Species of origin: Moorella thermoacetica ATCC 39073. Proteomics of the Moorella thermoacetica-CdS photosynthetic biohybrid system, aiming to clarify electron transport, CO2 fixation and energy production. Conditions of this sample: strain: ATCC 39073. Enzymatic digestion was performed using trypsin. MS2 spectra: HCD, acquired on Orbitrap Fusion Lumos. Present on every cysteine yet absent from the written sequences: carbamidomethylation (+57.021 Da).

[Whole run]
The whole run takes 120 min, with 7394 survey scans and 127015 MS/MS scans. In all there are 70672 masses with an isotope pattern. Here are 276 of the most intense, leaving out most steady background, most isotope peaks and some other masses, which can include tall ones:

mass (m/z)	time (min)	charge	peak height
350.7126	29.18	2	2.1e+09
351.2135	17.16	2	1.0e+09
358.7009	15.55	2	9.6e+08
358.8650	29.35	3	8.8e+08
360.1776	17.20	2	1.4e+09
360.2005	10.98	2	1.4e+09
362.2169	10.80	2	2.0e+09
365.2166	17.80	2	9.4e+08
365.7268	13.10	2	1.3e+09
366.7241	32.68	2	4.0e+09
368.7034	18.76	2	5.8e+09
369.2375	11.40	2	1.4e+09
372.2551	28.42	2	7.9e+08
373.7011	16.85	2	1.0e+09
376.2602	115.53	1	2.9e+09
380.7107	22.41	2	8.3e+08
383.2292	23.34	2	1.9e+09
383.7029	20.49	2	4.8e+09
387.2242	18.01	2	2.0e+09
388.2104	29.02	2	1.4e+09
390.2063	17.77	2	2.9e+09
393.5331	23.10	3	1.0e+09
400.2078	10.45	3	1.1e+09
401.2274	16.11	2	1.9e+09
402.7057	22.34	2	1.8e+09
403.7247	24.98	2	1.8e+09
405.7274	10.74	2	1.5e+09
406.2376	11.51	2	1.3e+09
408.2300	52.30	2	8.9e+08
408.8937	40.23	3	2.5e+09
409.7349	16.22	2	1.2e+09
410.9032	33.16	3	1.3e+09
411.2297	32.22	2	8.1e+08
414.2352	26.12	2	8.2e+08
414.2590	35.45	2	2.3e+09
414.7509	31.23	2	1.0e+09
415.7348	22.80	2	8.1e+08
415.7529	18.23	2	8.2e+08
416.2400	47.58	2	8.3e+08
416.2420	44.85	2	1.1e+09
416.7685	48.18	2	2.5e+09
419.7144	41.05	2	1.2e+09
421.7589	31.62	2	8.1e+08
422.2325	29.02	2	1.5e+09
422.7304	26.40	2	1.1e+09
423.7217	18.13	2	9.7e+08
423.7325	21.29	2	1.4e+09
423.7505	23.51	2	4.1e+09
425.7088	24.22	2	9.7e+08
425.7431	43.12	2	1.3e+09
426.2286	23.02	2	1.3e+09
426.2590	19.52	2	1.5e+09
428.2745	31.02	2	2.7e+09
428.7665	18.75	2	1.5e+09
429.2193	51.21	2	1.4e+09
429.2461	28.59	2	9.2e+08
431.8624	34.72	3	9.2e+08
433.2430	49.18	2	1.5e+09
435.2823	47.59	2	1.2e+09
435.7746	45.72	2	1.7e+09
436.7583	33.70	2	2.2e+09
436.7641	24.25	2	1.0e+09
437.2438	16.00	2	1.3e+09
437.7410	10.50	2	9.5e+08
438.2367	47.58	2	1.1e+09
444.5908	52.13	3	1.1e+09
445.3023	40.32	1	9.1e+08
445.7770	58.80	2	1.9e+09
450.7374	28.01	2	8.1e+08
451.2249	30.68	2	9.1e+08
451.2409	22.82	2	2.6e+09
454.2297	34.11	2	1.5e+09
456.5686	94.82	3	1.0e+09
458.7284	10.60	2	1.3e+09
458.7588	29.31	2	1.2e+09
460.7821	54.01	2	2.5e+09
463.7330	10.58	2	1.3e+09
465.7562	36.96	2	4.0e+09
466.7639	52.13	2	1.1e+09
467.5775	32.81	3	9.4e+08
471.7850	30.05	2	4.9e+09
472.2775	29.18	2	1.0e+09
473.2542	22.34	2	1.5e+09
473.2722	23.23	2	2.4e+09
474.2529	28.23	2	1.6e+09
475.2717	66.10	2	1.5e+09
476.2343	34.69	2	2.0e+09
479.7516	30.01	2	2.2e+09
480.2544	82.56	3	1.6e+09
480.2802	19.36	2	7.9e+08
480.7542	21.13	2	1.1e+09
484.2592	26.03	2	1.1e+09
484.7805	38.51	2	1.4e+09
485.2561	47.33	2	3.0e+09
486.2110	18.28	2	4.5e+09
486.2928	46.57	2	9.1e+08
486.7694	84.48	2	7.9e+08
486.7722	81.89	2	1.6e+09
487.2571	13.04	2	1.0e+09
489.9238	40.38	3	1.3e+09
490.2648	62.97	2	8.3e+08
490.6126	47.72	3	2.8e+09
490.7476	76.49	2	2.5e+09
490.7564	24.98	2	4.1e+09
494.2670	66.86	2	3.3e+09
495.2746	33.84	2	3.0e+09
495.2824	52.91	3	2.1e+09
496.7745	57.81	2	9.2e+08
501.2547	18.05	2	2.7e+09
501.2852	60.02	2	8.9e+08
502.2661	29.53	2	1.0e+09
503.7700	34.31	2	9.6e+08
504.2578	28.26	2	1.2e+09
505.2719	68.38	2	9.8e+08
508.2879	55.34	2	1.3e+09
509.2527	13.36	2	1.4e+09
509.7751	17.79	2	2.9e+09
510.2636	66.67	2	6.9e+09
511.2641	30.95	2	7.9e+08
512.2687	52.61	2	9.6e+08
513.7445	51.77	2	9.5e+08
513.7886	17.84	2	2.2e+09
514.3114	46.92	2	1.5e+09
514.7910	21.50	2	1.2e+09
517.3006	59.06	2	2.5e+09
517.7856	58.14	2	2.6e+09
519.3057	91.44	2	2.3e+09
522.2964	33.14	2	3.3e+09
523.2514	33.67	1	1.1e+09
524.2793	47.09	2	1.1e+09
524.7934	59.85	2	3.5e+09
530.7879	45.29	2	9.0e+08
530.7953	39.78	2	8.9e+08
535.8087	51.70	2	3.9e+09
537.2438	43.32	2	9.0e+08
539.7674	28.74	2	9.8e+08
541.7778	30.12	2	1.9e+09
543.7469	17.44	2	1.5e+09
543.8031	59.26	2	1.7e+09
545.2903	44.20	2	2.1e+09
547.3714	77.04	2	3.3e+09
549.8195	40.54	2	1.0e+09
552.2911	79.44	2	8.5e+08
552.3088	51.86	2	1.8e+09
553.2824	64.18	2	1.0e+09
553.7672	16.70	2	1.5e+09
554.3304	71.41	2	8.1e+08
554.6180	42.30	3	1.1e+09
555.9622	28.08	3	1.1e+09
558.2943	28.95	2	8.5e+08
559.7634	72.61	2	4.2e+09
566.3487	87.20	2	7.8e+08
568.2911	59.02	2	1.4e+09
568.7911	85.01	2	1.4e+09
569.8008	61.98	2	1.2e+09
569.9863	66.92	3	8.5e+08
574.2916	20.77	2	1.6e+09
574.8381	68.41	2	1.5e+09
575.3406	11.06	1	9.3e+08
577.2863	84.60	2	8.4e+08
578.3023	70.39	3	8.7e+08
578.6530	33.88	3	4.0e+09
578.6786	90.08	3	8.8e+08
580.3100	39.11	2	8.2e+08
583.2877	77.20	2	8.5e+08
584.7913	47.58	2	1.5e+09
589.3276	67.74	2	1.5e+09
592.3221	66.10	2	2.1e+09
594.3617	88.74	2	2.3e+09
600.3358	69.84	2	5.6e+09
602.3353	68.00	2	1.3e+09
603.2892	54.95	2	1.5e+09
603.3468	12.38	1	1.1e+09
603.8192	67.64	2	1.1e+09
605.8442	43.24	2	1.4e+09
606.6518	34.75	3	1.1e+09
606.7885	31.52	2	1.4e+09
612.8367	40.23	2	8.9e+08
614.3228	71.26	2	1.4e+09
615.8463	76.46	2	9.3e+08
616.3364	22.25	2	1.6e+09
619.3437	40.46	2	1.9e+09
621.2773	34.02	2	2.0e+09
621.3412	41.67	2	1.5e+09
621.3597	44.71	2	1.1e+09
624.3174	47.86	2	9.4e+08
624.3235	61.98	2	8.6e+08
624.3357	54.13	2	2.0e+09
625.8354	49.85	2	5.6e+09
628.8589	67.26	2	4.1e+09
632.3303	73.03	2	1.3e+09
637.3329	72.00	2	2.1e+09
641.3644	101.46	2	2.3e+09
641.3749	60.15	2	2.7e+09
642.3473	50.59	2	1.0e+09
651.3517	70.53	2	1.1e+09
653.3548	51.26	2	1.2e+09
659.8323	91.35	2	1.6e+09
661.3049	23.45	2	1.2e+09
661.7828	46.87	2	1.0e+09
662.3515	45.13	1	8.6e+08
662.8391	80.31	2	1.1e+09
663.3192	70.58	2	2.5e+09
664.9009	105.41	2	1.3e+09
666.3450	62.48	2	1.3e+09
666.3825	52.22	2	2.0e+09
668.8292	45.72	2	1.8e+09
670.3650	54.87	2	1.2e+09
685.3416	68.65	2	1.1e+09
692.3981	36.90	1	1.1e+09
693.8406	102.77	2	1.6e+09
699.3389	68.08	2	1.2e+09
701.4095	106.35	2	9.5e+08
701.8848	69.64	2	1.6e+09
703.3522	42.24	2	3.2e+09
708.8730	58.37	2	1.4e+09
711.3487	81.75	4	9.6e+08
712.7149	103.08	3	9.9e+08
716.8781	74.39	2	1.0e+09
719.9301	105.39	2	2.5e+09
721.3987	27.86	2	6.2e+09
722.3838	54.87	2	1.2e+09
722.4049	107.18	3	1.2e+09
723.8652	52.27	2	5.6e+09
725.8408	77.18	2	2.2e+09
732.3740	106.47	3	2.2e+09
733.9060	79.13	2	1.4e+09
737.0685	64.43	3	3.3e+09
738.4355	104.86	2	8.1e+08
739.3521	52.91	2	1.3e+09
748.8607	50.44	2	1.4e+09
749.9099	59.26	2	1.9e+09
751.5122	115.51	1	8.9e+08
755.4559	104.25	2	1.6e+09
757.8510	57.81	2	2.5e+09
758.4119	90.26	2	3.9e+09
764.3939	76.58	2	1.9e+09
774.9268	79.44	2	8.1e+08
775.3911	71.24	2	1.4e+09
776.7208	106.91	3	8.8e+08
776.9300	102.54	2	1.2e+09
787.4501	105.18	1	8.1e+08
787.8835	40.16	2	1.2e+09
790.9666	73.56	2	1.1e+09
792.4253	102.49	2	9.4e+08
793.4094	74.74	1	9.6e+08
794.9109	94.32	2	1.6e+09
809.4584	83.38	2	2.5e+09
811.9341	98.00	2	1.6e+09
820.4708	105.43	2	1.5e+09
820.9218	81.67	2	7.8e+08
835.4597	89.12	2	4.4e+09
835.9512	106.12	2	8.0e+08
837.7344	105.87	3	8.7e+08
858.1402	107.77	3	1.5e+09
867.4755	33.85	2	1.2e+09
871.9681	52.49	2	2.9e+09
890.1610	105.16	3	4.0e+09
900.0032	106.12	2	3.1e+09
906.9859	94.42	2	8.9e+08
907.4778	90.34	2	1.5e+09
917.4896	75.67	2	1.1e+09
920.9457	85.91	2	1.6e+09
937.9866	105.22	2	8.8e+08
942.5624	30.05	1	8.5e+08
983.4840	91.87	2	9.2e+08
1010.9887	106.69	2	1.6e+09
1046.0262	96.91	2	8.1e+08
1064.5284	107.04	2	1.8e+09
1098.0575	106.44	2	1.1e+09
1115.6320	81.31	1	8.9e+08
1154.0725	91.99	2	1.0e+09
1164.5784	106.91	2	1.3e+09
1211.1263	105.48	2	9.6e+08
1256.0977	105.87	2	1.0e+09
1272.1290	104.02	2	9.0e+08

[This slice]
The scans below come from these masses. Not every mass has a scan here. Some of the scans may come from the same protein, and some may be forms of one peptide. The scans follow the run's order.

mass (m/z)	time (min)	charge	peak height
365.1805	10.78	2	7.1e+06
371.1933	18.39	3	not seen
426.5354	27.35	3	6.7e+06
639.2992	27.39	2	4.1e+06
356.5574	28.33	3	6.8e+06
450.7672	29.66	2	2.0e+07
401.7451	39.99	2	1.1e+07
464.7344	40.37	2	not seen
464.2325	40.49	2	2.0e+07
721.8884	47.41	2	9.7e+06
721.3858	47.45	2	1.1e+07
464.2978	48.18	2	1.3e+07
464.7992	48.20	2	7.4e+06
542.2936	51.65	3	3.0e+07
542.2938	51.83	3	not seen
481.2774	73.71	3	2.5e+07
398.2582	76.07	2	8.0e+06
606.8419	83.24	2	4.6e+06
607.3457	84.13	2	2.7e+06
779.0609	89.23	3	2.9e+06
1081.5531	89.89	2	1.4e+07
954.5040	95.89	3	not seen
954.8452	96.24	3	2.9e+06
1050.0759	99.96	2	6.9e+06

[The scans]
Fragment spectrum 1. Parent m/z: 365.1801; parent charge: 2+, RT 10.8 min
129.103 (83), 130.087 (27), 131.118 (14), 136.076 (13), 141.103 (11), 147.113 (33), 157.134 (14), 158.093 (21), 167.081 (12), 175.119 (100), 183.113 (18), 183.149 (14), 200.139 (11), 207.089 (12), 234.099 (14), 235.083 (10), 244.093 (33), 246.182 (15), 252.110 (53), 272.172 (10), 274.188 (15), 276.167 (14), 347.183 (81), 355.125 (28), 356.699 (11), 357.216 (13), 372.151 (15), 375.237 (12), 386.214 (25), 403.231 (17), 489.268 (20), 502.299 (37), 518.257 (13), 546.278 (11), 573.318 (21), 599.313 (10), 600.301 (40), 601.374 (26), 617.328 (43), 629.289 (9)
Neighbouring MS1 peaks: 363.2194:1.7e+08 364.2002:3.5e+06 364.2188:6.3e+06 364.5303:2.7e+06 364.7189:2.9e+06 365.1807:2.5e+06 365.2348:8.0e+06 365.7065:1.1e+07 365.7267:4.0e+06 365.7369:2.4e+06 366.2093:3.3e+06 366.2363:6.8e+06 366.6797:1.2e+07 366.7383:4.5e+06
Plausible peptides: unassigned

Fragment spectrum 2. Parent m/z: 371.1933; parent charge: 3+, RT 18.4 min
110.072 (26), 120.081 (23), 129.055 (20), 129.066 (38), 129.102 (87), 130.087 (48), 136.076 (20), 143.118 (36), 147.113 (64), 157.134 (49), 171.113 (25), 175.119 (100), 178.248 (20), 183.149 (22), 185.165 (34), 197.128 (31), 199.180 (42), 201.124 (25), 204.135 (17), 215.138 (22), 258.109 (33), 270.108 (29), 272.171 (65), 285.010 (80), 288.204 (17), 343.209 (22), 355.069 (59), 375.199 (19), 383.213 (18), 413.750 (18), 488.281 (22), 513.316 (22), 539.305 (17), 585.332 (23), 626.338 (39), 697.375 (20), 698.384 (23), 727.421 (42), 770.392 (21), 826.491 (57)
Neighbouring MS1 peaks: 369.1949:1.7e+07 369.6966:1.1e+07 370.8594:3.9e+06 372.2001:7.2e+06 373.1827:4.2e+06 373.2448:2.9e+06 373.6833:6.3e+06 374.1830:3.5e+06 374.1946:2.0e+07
Plausible peptides:
1. GAGDLASGVAHR at M+1 [very high]
Fragment matches:
- immonium H, 110.072
- b2, 129.066
- y1, 175.119
- y3, 383.213
- y5, 539.305
- y6, 626.338
- y7, 697.375
- y7 M+1, 698.384

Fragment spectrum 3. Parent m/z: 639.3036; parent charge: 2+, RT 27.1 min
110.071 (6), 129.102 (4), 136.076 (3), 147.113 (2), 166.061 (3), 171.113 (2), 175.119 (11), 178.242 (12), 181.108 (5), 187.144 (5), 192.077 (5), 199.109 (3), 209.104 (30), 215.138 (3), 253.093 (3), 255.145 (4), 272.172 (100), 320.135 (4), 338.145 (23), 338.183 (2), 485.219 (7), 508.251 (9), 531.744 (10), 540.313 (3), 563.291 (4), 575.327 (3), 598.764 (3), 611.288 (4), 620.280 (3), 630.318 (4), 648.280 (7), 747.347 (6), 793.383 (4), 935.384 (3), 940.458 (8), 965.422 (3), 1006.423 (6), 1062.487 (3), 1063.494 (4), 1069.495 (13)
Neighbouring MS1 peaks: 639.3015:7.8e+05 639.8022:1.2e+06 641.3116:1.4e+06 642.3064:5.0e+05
Plausible peptides:
1. AHEFYVSGDPR [high]
Fragment matches:
- immonium H, 110.071
- immonium Y, 136.076
- y1, 175.119
- a2, 181.108
- b2, 209.104
- y2-NH3, 255.145
- y2, 272.172
- b3-H2O, 320.135
- b3, 338.145
- b4, 485.219
- a5, 620.280
- y6, 630.318
- b5, 648.280
- b6, 747.347
- y7, 793.383
- y8, 940.458
- b9, 1006.423
- y9, 1069.495

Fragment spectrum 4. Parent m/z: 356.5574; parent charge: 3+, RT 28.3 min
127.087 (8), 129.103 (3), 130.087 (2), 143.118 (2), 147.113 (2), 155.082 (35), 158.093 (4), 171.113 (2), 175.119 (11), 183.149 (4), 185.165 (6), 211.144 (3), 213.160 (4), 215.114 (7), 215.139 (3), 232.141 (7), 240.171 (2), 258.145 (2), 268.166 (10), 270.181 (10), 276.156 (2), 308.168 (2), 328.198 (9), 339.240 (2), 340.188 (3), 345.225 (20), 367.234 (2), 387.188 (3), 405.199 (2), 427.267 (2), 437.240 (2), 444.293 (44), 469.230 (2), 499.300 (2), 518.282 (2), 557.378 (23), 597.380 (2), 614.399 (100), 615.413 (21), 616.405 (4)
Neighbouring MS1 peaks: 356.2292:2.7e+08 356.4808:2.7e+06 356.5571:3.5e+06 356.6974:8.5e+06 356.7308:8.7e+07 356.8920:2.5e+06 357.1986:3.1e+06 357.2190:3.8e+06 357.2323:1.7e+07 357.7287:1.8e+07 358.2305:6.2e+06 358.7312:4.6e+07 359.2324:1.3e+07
Plausible peptides:
1. AEVIAALKPR [low]
Fragment matches:
- y1-NH3, 158.093
- y1, 175.119

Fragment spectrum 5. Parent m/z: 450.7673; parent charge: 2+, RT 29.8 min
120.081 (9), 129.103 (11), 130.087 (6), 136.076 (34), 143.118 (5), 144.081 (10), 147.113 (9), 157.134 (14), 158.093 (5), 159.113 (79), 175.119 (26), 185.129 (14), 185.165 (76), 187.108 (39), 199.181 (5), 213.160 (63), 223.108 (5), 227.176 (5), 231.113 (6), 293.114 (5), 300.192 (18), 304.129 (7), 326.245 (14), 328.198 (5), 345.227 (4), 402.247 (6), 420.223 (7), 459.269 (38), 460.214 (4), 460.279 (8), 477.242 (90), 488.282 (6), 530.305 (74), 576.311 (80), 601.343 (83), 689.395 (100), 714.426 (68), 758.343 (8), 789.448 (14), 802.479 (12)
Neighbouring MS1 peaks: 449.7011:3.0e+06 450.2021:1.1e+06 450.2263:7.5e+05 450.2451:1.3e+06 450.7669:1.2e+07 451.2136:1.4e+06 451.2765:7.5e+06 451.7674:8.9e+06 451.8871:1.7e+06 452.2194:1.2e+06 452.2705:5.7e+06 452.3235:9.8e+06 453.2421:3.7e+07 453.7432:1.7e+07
Plausible peptides:
1. SVLAAGGGLR [very high]
Fragment matches:
- internal LA-CO, 157.134
- y1-NH3, 158.093
- a2, 159.113
- y1, 175.119
- internal LA, 185.129
- b2, 187.108
- b3, 300.192
- y3-NH3, 328.198
- y3, 345.227
- y4, 402.247
- y5, 459.269
- y6, 530.305
- y7, 601.343
- y8, 714.426
Probable co-eluting peptide: VLLVGGSTR, charge 2, m/z 451.28; its peaks: b2 213.160, b3 326.245, y4 420.223, y5 477.242, y6 576.311, y7 689.395, y8 802.479

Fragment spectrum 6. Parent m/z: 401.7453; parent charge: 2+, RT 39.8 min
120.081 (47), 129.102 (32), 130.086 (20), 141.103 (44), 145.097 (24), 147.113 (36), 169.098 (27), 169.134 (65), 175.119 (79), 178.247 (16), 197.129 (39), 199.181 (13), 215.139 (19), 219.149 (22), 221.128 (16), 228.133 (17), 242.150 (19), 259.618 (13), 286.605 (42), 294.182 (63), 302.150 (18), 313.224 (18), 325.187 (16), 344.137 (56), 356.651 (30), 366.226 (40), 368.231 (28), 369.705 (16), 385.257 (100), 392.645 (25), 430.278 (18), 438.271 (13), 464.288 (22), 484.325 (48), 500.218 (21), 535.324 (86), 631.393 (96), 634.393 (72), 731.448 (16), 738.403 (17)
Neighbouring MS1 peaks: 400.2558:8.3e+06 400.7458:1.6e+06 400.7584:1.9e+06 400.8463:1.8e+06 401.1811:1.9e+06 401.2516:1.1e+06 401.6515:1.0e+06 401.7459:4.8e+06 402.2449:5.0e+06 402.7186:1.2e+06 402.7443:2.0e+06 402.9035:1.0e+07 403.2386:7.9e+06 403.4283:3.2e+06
Plausible peptides:
1. APVAGIFK [very high]
Fragment matches:
- immonium F, 120.081
- y1-H2O, 129.102
- y1-NH3, 130.086
- a2, 141.103
- y1, 147.113
- b2, 169.098
- internal VAG, 228.133
- internal AGI, 242.150
- y2, 294.182
- internal PVAG, 325.187
- y7++, 366.226
- internal PVAGI, 438.271
- y4, 464.288
- y5, 535.324
- y6, 634.393
- y7, 731.448

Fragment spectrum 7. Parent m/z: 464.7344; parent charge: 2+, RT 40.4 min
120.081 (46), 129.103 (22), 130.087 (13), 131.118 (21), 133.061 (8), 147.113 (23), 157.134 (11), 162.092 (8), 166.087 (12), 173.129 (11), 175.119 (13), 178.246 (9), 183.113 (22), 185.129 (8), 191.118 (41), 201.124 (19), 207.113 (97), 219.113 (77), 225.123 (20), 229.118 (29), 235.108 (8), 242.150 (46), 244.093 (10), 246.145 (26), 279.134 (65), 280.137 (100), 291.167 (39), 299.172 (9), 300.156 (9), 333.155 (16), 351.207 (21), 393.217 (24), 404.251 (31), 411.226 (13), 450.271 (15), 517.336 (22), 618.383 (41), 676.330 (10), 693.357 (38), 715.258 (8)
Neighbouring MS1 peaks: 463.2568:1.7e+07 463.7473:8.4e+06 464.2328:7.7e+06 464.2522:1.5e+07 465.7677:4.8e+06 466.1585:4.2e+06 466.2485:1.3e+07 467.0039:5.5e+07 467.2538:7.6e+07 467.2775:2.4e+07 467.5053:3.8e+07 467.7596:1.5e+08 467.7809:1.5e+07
Plausible peptides:
1. SFNEVGFK at M+1 [very high]
Fragment matches:
- immonium F, 120.081
- y1-H2O, 129.103
- y1-NH3, 130.087
- y1, 147.113
- a2, 207.113
- b2, 235.108
- y3, 351.207
- y4, 450.271
- y6-NH3, 676.330
- y6, 693.357

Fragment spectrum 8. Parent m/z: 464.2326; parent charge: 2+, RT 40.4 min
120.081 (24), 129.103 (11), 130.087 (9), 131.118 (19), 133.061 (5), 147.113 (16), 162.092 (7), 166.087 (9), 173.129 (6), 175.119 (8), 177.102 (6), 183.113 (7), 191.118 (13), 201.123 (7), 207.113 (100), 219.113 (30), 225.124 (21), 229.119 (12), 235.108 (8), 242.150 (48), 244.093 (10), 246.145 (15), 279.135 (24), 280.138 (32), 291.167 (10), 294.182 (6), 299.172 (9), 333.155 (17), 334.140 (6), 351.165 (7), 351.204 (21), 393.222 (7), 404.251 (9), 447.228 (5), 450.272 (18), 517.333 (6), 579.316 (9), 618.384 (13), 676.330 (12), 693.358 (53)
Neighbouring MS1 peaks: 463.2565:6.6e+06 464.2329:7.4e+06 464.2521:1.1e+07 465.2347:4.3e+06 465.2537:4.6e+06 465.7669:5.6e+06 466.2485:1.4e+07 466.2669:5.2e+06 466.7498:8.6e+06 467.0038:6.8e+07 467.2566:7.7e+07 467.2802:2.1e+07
Plausible peptides:
1. SFNEVGFK [very high]
Fragment matches:
- immonium F, 120.081
- y1-H2O, 129.103
- y1-NH3, 130.087
- y1, 147.113
- internal EV-CO, 201.123
- a2, 207.113
- internal EV, 229.119
- b2, 235.108
- internal NE, 244.093
- y2, 294.182
- y3, 351.204
- y4, 450.272
- y5, 579.316
- y6-NH3, 676.330
- y6, 693.358

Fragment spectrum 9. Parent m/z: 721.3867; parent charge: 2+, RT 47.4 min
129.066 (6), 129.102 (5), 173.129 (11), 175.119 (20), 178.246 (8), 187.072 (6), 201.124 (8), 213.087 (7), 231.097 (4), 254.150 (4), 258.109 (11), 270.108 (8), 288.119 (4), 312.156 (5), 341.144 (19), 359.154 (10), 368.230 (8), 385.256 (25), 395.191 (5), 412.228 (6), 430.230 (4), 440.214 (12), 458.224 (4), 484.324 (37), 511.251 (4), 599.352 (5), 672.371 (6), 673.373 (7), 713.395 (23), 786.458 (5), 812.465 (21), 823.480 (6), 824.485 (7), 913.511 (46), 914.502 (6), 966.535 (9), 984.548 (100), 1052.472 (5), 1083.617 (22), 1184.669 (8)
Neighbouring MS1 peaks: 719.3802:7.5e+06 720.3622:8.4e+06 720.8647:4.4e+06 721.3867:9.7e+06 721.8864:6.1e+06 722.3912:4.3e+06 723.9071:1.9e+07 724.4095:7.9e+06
Plausible peptides:
1. AGETVATVNDVPLR [very high]
Fragment matches:
- b2, 129.066
- internal TV-CO, 173.129
- y1, 175.119
- internal GE, 187.072
- internal TV, 201.124
- internal ET-H2O, 213.087
- internal ET, 231.097
- b3, 258.109
- internal GET-H2O, 270.108
- internal GET, 288.119
- internal DVP, 312.156
- b4-H2O, 341.144
- b4, 359.154
- y3-NH3, 368.230
- y3, 385.256
- a5, 430.230
- b5-H2O, 440.214
- b5, 458.224
- y4, 484.324
- b6-H2O, 511.251
- y5, 599.352
- y6, 713.395
- y7, 812.465
- y8, 913.511
- y9-H2O, 966.535
- y9, 984.548
- y10, 1083.617
- y11, 1184.669

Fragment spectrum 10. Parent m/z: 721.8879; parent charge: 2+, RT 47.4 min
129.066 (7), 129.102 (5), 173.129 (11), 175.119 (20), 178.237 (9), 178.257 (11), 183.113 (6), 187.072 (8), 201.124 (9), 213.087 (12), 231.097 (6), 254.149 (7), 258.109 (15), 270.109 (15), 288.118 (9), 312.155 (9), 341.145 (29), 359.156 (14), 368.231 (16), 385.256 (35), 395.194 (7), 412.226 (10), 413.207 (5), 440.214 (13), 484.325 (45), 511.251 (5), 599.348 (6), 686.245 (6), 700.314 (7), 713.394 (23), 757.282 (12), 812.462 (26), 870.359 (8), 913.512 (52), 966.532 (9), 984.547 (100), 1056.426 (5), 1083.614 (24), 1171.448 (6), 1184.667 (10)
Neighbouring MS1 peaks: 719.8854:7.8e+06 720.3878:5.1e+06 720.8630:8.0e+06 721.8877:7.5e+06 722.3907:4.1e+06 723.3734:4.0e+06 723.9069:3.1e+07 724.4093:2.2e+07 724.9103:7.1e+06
Plausible peptides:
1. AGETVATVNDVPLR at M+1 [very high]
Fragment matches:
- b2, 129.066
- internal TV-CO, 173.129
- y1, 175.119
- internal TV-H2O, 183.113
- internal GE, 187.072
- internal TV, 201.124
- internal ET-H2O, 213.087
- internal ET, 231.097
- b3, 258.109
- internal GET-H2O, 270.109
- internal GET, 288.118
- internal DVP, 312.155
- b4-H2O, 341.145
- b4, 359.156
- y3-NH3, 368.231
- y3, 385.256
- b5-H2O, 440.214
- y4, 484.325
- b6-H2O, 511.251
- y5, 599.348
- y6, 713.394
- y7, 812.462
- y8, 913.512
- y9-H2O, 966.532
- y9, 984.547
- y10, 1083.614
- y11, 1184.667

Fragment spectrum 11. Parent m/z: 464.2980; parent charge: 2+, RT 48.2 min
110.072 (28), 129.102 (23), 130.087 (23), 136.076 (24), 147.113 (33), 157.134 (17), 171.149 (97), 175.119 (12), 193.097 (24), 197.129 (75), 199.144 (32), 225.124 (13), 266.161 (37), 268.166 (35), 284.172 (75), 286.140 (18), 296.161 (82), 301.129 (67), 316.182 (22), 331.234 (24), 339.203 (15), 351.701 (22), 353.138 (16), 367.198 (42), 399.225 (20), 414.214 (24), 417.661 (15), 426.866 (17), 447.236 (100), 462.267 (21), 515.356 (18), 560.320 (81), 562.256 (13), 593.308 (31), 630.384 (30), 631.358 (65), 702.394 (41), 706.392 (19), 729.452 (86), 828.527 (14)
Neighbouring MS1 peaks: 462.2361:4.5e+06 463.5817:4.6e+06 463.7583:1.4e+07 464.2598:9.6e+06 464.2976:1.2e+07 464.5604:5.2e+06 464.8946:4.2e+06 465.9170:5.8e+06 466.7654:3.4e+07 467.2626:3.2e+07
Plausible peptides:
1. VVVDAILAK [very high]
Fragment matches:
- y1-H2O, 129.102
- y1-NH3, 130.087
- y1, 147.113
- a2, 171.149
- b2, 199.144
- internal VDA, 286.140
- y3, 331.234
- internal VDAI, 399.225
- y5, 515.356
- y6, 630.384
- y7, 729.452
- y8, 828.527

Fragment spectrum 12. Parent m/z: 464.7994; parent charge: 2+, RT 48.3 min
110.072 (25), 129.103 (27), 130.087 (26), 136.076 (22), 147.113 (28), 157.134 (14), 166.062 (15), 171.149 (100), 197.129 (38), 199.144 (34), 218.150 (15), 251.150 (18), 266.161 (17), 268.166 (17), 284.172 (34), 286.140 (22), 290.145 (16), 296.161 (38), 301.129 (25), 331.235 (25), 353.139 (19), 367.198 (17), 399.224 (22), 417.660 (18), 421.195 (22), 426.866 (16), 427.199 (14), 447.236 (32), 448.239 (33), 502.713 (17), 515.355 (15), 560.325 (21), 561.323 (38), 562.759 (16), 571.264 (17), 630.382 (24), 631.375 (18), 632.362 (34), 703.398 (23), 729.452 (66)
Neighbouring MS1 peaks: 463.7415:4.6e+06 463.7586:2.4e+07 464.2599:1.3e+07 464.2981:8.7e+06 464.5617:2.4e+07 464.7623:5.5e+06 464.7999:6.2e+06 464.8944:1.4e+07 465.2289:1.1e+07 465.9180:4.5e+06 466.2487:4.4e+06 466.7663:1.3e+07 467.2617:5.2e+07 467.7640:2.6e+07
Plausible peptides:
1. VVVDAILAK at M+1 [very high]
Fragment matches:
- y1-H2O, 129.103
- y1-NH3, 130.087
- y1, 147.113
- a2, 171.149
- b2, 199.144
- y2, 218.150
- internal VDA, 286.140
- y3, 331.235
- internal VDAI, 399.224
- y5, 515.355
- y6, 630.382
- y7, 729.452

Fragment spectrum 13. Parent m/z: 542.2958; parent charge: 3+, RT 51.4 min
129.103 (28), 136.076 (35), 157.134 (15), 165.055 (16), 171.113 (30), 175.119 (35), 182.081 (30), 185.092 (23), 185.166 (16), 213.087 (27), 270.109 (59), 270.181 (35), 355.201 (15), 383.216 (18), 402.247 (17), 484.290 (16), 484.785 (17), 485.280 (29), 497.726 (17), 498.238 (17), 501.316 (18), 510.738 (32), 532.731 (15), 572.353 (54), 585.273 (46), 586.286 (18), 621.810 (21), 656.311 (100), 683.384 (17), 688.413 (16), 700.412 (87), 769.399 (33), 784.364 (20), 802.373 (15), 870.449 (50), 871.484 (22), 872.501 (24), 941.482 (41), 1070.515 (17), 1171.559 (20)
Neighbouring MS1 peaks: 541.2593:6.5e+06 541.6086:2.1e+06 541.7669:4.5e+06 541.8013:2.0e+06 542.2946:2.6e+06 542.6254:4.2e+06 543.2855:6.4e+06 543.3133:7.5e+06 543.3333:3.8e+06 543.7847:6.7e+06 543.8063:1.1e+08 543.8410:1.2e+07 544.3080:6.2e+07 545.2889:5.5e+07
Plausible peptides:
1. IGVIATEATIASDAHR [very high]
Fragment matches:
- b2, 171.113
- y1, 175.119
- b3, 270.181
- y3, 383.216
- y4, 498.238
- y5, 585.273
- y11++, 586.286
- y12++, 621.810
- y6, 656.311
- y7, 769.399
- y8, 870.449
- y9, 941.482
- y10, 1070.515
- y11, 1171.559
Probable co-eluting peptide: DPGLQAVINR, charge 2, m/z 541.80; its peaks: b2 213.087, b3 270.109, y3 402.247, y4 501.316, y5 572.353, y6 700.412

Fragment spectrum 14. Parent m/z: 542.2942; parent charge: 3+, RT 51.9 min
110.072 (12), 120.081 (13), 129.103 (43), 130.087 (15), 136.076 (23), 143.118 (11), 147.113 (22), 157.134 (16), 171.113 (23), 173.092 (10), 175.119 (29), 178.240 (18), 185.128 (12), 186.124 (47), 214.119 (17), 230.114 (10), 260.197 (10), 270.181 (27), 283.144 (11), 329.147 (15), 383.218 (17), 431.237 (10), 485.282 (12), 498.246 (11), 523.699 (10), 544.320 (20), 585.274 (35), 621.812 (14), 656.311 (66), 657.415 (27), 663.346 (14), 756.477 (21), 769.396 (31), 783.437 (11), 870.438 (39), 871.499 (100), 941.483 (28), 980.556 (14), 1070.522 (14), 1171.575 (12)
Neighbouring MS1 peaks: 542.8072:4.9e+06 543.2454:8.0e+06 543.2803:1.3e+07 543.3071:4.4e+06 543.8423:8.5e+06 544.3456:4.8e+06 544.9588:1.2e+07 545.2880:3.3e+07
The same precursor as scan 13. Recurring here: that scan's y5, y6, y7, y8, y9, y10, y11 and y12++.
Plausible peptides:
1. IGVIATEATIASDAHR [very high]
Fragment matches:
- immonium H, 110.072
- a2, 143.118
- internal IA-CO, 157.134
- b2, 171.113
- internal AT, 173.092
- y1, 175.119
- internal IA, 185.128
- b3, 270.181
- y3, 383.218
- y4, 498.246
- y5, 585.274
- y12++, 621.812
- y6, 656.311
- y7, 769.396
- y8, 870.438
- y9, 941.483
- y10, 1070.522
- y11, 1171.575

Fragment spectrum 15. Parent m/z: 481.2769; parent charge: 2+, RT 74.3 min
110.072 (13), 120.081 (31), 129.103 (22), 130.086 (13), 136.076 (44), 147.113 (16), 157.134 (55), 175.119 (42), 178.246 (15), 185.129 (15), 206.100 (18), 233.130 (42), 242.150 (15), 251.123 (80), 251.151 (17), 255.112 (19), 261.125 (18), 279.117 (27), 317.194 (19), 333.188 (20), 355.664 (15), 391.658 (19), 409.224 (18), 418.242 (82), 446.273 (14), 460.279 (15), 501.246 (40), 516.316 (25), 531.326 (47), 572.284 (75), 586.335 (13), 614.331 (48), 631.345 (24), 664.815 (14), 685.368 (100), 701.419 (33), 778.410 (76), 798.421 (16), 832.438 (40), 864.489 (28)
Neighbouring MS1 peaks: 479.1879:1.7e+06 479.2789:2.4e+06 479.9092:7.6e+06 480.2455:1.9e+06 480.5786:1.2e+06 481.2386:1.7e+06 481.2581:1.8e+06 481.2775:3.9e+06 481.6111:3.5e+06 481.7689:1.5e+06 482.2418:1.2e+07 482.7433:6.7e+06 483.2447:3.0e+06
Plausible peptides: unidentified
Some peaks fit a peptide that may have been co-isolated: SYLHIPSIITAAR, charge 3, m/z 481.28; its peaks: y1 175.119, y3 317.194, y4 418.242, b4 501.246, y5 531.326, b5 614.331

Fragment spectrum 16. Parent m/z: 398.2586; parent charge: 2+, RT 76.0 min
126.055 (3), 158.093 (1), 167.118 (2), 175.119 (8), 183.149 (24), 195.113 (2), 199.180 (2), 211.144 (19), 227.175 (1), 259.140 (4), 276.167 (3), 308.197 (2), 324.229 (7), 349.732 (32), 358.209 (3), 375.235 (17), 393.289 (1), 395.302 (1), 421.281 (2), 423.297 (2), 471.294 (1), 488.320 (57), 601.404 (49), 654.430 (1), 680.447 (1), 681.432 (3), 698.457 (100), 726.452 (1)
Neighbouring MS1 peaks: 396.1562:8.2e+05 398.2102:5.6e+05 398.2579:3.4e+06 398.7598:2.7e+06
Plausible peptides:
1. PVLLPTR [low]
2. VPLLPTR [very low]
The peaks leave doubt about the order of one residue pair.
Fragment matches, assuming the first:
- y1-NH3, 158.093
- y1, 175.119
- internal LP-CO, 183.149
- internal LL-CO, 199.180
- internal LP, 211.144
- internal LL, 227.175
- y2-NH3, 259.140
- y2, 276.167
- internal LLP, 324.229
- y6++, 349.732
- a4, 395.302
- b4, 423.297
- y6-H2O, 680.447
- y6-NH3, 681.432
- y6, 698.457

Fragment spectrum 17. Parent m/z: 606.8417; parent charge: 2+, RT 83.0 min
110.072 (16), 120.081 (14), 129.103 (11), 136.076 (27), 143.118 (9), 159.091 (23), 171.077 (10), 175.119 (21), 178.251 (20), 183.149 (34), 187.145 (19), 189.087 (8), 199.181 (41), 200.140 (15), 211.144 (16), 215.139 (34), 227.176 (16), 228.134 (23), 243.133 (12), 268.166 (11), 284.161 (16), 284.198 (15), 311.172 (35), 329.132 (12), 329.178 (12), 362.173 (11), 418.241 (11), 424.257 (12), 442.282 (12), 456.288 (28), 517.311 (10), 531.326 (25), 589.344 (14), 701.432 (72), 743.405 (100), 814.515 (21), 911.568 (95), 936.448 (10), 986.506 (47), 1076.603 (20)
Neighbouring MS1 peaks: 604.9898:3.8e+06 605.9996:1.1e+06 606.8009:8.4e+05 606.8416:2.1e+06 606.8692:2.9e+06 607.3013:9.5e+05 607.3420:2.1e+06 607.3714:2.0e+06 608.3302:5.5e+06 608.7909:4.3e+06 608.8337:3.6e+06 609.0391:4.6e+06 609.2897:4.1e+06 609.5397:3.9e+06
Plausible peptides:
1. LIGWPELAGTR [very high]
Fragment matches:
- immonium W, 159.091
- y1, 175.119
- a2, 199.181
- b2, 227.176
- b3, 284.198
- y5, 517.311
- y7, 743.405
- y9, 986.506

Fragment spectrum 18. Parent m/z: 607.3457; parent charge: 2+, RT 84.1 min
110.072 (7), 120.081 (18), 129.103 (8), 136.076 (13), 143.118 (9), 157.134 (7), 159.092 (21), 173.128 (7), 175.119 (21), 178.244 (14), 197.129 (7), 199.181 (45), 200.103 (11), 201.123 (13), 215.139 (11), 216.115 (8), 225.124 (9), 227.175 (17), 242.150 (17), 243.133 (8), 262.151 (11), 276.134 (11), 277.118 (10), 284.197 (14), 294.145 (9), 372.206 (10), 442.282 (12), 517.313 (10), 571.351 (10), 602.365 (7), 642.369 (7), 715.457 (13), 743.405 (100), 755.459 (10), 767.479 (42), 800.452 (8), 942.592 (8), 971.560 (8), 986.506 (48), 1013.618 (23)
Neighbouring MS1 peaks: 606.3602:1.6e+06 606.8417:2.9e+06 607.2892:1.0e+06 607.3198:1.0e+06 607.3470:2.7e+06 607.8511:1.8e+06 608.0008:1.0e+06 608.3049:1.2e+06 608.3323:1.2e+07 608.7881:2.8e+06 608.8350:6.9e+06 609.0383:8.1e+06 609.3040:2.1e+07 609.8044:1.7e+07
Plausible peptides:
1. LIGWPELAGTR at M+1 [very high]
Fragment matches:
- immonium W, 159.092
- y1, 175.119
- a2, 199.181
- internal EL-CO, 215.139
- internal EL-H2O, 225.124
- b2, 227.175
- internal LAG, 242.150
- internal EL, 243.133
- b3, 284.197
- y7++, 372.206
- y5, 517.313
- y7, 743.405
- y9, 986.506

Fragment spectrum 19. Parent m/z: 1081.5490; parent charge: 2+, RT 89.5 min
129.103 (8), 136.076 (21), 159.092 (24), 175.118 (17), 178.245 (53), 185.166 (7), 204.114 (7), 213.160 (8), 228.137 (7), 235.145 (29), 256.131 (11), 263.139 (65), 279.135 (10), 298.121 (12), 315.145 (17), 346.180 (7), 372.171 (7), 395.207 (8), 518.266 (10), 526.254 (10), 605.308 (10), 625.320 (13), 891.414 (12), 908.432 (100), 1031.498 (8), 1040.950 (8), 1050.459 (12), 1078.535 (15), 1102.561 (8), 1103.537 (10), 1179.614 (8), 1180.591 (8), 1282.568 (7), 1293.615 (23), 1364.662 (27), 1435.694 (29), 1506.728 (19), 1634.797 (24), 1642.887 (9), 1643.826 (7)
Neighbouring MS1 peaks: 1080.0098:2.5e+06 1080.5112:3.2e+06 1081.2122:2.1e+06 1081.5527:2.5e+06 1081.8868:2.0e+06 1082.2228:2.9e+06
Plausible peptides:
1. VIWQGAAAANTGIPGEVMGYR at M+1 [very high]
Fragment matches:
- immonium Y, 136.076
- immonium W, 159.092
- y1, 175.118
- a2, 185.166
- b2, 213.160
- internal WQ, 315.145
- y3, 395.207
- y4, 526.254
- y5, 625.320
- y8-NH3, 891.414
- y8, 908.432
- y20++, 1031.498
- y10, 1078.535
- y12, 1293.615
- y13, 1364.662
- y14, 1435.694
- y15, 1506.728
- y17, 1634.797

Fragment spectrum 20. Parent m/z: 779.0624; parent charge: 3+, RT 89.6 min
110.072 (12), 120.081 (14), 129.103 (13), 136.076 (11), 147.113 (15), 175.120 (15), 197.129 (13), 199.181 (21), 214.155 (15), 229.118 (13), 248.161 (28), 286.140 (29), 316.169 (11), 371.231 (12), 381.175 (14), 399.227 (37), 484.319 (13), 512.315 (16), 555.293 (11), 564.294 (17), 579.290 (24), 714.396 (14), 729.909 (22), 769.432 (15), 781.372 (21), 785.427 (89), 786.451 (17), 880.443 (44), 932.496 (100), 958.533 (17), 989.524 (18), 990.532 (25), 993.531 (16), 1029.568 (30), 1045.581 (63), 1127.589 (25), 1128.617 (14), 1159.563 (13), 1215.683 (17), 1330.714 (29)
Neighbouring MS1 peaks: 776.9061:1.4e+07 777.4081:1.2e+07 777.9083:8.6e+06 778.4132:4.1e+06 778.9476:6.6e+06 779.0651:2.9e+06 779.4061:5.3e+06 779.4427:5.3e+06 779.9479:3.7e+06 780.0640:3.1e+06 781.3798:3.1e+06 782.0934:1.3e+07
Plausible peptides:
1. QLPAETIIYFGDTAHVPYGSR [low]
Fragment matches:
- immonium H, 110.072
- immonium F, 120.081
- immonium Y, 136.076
- y1, 175.120
- a2, 214.155
- y5, 579.290
- b9, 1029.568
- y11, 1159.563

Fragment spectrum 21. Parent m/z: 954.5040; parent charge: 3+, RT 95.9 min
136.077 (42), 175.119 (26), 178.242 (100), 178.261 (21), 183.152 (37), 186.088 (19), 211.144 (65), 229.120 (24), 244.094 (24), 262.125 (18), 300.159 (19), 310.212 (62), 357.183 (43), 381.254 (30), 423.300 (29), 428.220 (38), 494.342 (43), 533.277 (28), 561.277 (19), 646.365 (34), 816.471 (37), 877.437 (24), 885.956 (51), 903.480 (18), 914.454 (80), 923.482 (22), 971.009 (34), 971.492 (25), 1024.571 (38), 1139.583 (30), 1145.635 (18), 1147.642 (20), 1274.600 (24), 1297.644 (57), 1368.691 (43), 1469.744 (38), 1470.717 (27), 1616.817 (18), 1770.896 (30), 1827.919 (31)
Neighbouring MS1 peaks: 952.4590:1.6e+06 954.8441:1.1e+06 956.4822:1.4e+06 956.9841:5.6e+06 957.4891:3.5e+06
Plausible peptides:
1. IDQAPIVIALGPGFTAGTDAHAVIETQR [high]
Fragment matches:
- y1, 175.119
- b2, 229.120
- internal DQ, 244.094
- b3, 357.183
- internal APIV, 381.254
- internal PIVI, 423.300
- b4, 428.220
- internal PIVIA, 494.342
- y4, 533.277
- y5, 646.365
- y7, 816.471
- y17-NH3++, 877.437
- y17++, 885.956
- y18++, 914.454
- y19++, 971.009
- y9, 1024.571
- y10, 1139.583
- y12, 1297.644
- y13, 1368.691
- y14, 1469.744
- y15, 1616.817
- y17, 1770.896
- y18, 1827.919

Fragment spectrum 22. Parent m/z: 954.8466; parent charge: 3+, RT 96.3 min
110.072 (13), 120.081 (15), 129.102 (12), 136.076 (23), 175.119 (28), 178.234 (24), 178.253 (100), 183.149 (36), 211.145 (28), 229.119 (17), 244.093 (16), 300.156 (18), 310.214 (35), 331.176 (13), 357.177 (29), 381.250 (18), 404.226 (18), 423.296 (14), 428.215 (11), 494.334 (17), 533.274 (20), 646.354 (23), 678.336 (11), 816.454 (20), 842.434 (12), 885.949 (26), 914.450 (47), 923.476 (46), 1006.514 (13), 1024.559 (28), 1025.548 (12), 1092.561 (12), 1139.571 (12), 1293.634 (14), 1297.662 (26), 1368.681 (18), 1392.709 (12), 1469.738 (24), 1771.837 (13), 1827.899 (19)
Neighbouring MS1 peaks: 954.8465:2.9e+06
Plausible peptides:
1. IDQAPIVIALGPGFTAGTDAHAVIETQR at M+1 [very high]
Fragment matches:
- immonium H, 110.072
- immonium F, 120.081
- y1, 175.119
- internal PI-CO, 183.149
- internal PI, 211.145
- b2, 229.119
- internal DQ, 244.093
- internal PIV, 310.214
- b3, 357.177
- internal APIV, 381.250
- y3, 404.226
- internal PIVI, 423.296
- b4, 428.215
- internal PIVIA, 494.334
- y4, 533.274
- y5, 646.354
- y7, 816.454
- y17++, 885.949
- y18++, 914.450
- y20++, 1006.514
- y9, 1024.559
- y10, 1139.571
- y12, 1297.662
- y13, 1368.681
- y14, 1469.738
- y18, 1827.899

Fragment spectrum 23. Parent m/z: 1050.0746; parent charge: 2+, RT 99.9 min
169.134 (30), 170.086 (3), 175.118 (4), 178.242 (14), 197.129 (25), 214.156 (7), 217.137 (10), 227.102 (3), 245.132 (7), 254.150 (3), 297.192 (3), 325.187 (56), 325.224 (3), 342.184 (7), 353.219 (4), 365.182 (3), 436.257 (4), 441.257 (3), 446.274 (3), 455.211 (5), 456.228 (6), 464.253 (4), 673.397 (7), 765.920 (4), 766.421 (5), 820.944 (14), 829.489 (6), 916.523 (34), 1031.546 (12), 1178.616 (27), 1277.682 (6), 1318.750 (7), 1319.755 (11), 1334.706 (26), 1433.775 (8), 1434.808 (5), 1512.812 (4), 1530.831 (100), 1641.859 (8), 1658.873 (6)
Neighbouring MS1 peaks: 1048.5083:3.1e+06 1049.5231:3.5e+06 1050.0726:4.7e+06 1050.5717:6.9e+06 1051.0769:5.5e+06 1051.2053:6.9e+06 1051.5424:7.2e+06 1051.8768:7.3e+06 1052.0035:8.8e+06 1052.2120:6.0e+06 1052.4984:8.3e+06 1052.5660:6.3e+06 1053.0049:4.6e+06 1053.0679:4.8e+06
Plausible peptides:
1. MLPVQPVGVFDSGVGGLTVAR [very high]
Fragment matches:
- internal PV-CO, 169.134
- y1, 175.118
- internal PV, 197.129
- a2, 217.137
- b2, 245.132
- internal PVG, 254.150
- internal PVQ, 325.187
- b3, 342.184
- internal PVGV, 353.219
- b4, 441.257
- y4, 446.274
- y7, 673.397
- y16++, 765.920
- y16++ M+1, 766.421
- y17-H2O++, 820.944
- y9, 829.489
- y10, 916.523
- y11, 1031.546
- y12, 1178.616
- y13, 1277.682
- y14, 1334.706
- y15, 1433.775
- y16-H2O, 1512.812
- y16, 1530.831
- y17-NH3, 1641.859
- y17, 1658.873

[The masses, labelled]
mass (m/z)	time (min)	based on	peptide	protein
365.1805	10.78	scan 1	unknown	-
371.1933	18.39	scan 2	GAGDLASGVAHR at M+1	Biotin/lipoyl attachment (Q2RGZ1)
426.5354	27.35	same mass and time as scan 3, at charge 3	AHEFYVSGDPR	murI
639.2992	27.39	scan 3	AHEFYVSGDPR	murI
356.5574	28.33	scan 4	AEVIAALKPR (only a guess)	Biotin/lipoyl attachment (Q2RGZ1), if the peptide is right
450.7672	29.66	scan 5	SVLAAGGGLR	murI
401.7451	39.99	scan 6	APVAGIFK	Biotin/lipoyl attachment (Q2RGZ1)
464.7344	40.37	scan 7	SFNEVGFK at M+1	murI
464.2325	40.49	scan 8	SFNEVGFK	murI
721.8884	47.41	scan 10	AGETVATVNDVPLR at M+1	Biotin/lipoyl attachment (Q2RGZ1)
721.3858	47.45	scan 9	AGETVATVNDVPLR	Biotin/lipoyl attachment (Q2RGZ1)
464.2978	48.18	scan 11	VVVDAILAK	Biotin/lipoyl attachment (Q2RGZ1)
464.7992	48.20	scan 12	VVVDAILAK at M+1	Biotin/lipoyl attachment (Q2RGZ1)
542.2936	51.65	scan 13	IGVIATEATIASDAHR	murI
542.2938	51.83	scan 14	IGVIATEATIASDAHR	murI
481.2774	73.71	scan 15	unknown	-
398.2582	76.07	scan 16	PVLLPTR (uncertain)	-
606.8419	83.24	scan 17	LIGWPELAGTR	murI
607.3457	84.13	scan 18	LIGWPELAGTR at M+1	murI
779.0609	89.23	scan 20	QLPAETIIYFGDTAHVPYGSR (only a guess)	murI, if the peptide is right
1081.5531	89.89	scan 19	VIWQGAAAANTGIPGEVMGYR at M+1	Biotin/lipoyl attachment (Q2RGZ1)
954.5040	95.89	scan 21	IDQAPIVIALGPGFTAGTDAHAVIETQR	Biotin/lipoyl attachment (Q2RGZ1)
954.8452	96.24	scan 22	IDQAPIVIALGPGFTAGTDAHAVIETQR at M+1	Biotin/lipoyl attachment (Q2RGZ1)
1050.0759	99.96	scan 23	MLPVQPVGVFDSGVGGLTVAR	murI

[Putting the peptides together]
- Scans 2, 6, 9, 10, 11, 12, 19, 21 and 22: 6 peptides of Biotin/lipoyl attachment (Moth_2002, Q2RGZ1). These scans cover residues 10-21, 98-106, 113-140, 147-167, 174-181 and 192-205 of its 266 residues. Scan 4 may belong here too.
- Scans 3, 5, 7, 8, 13, 14, 17, 18 and 23: 6 peptides of Glutamate racemase (murI, Q2RL41). These scans cover residues 1-21, 113-128, 218-227 and 234-263 of its 276 residues. Scan 20 may belong here too.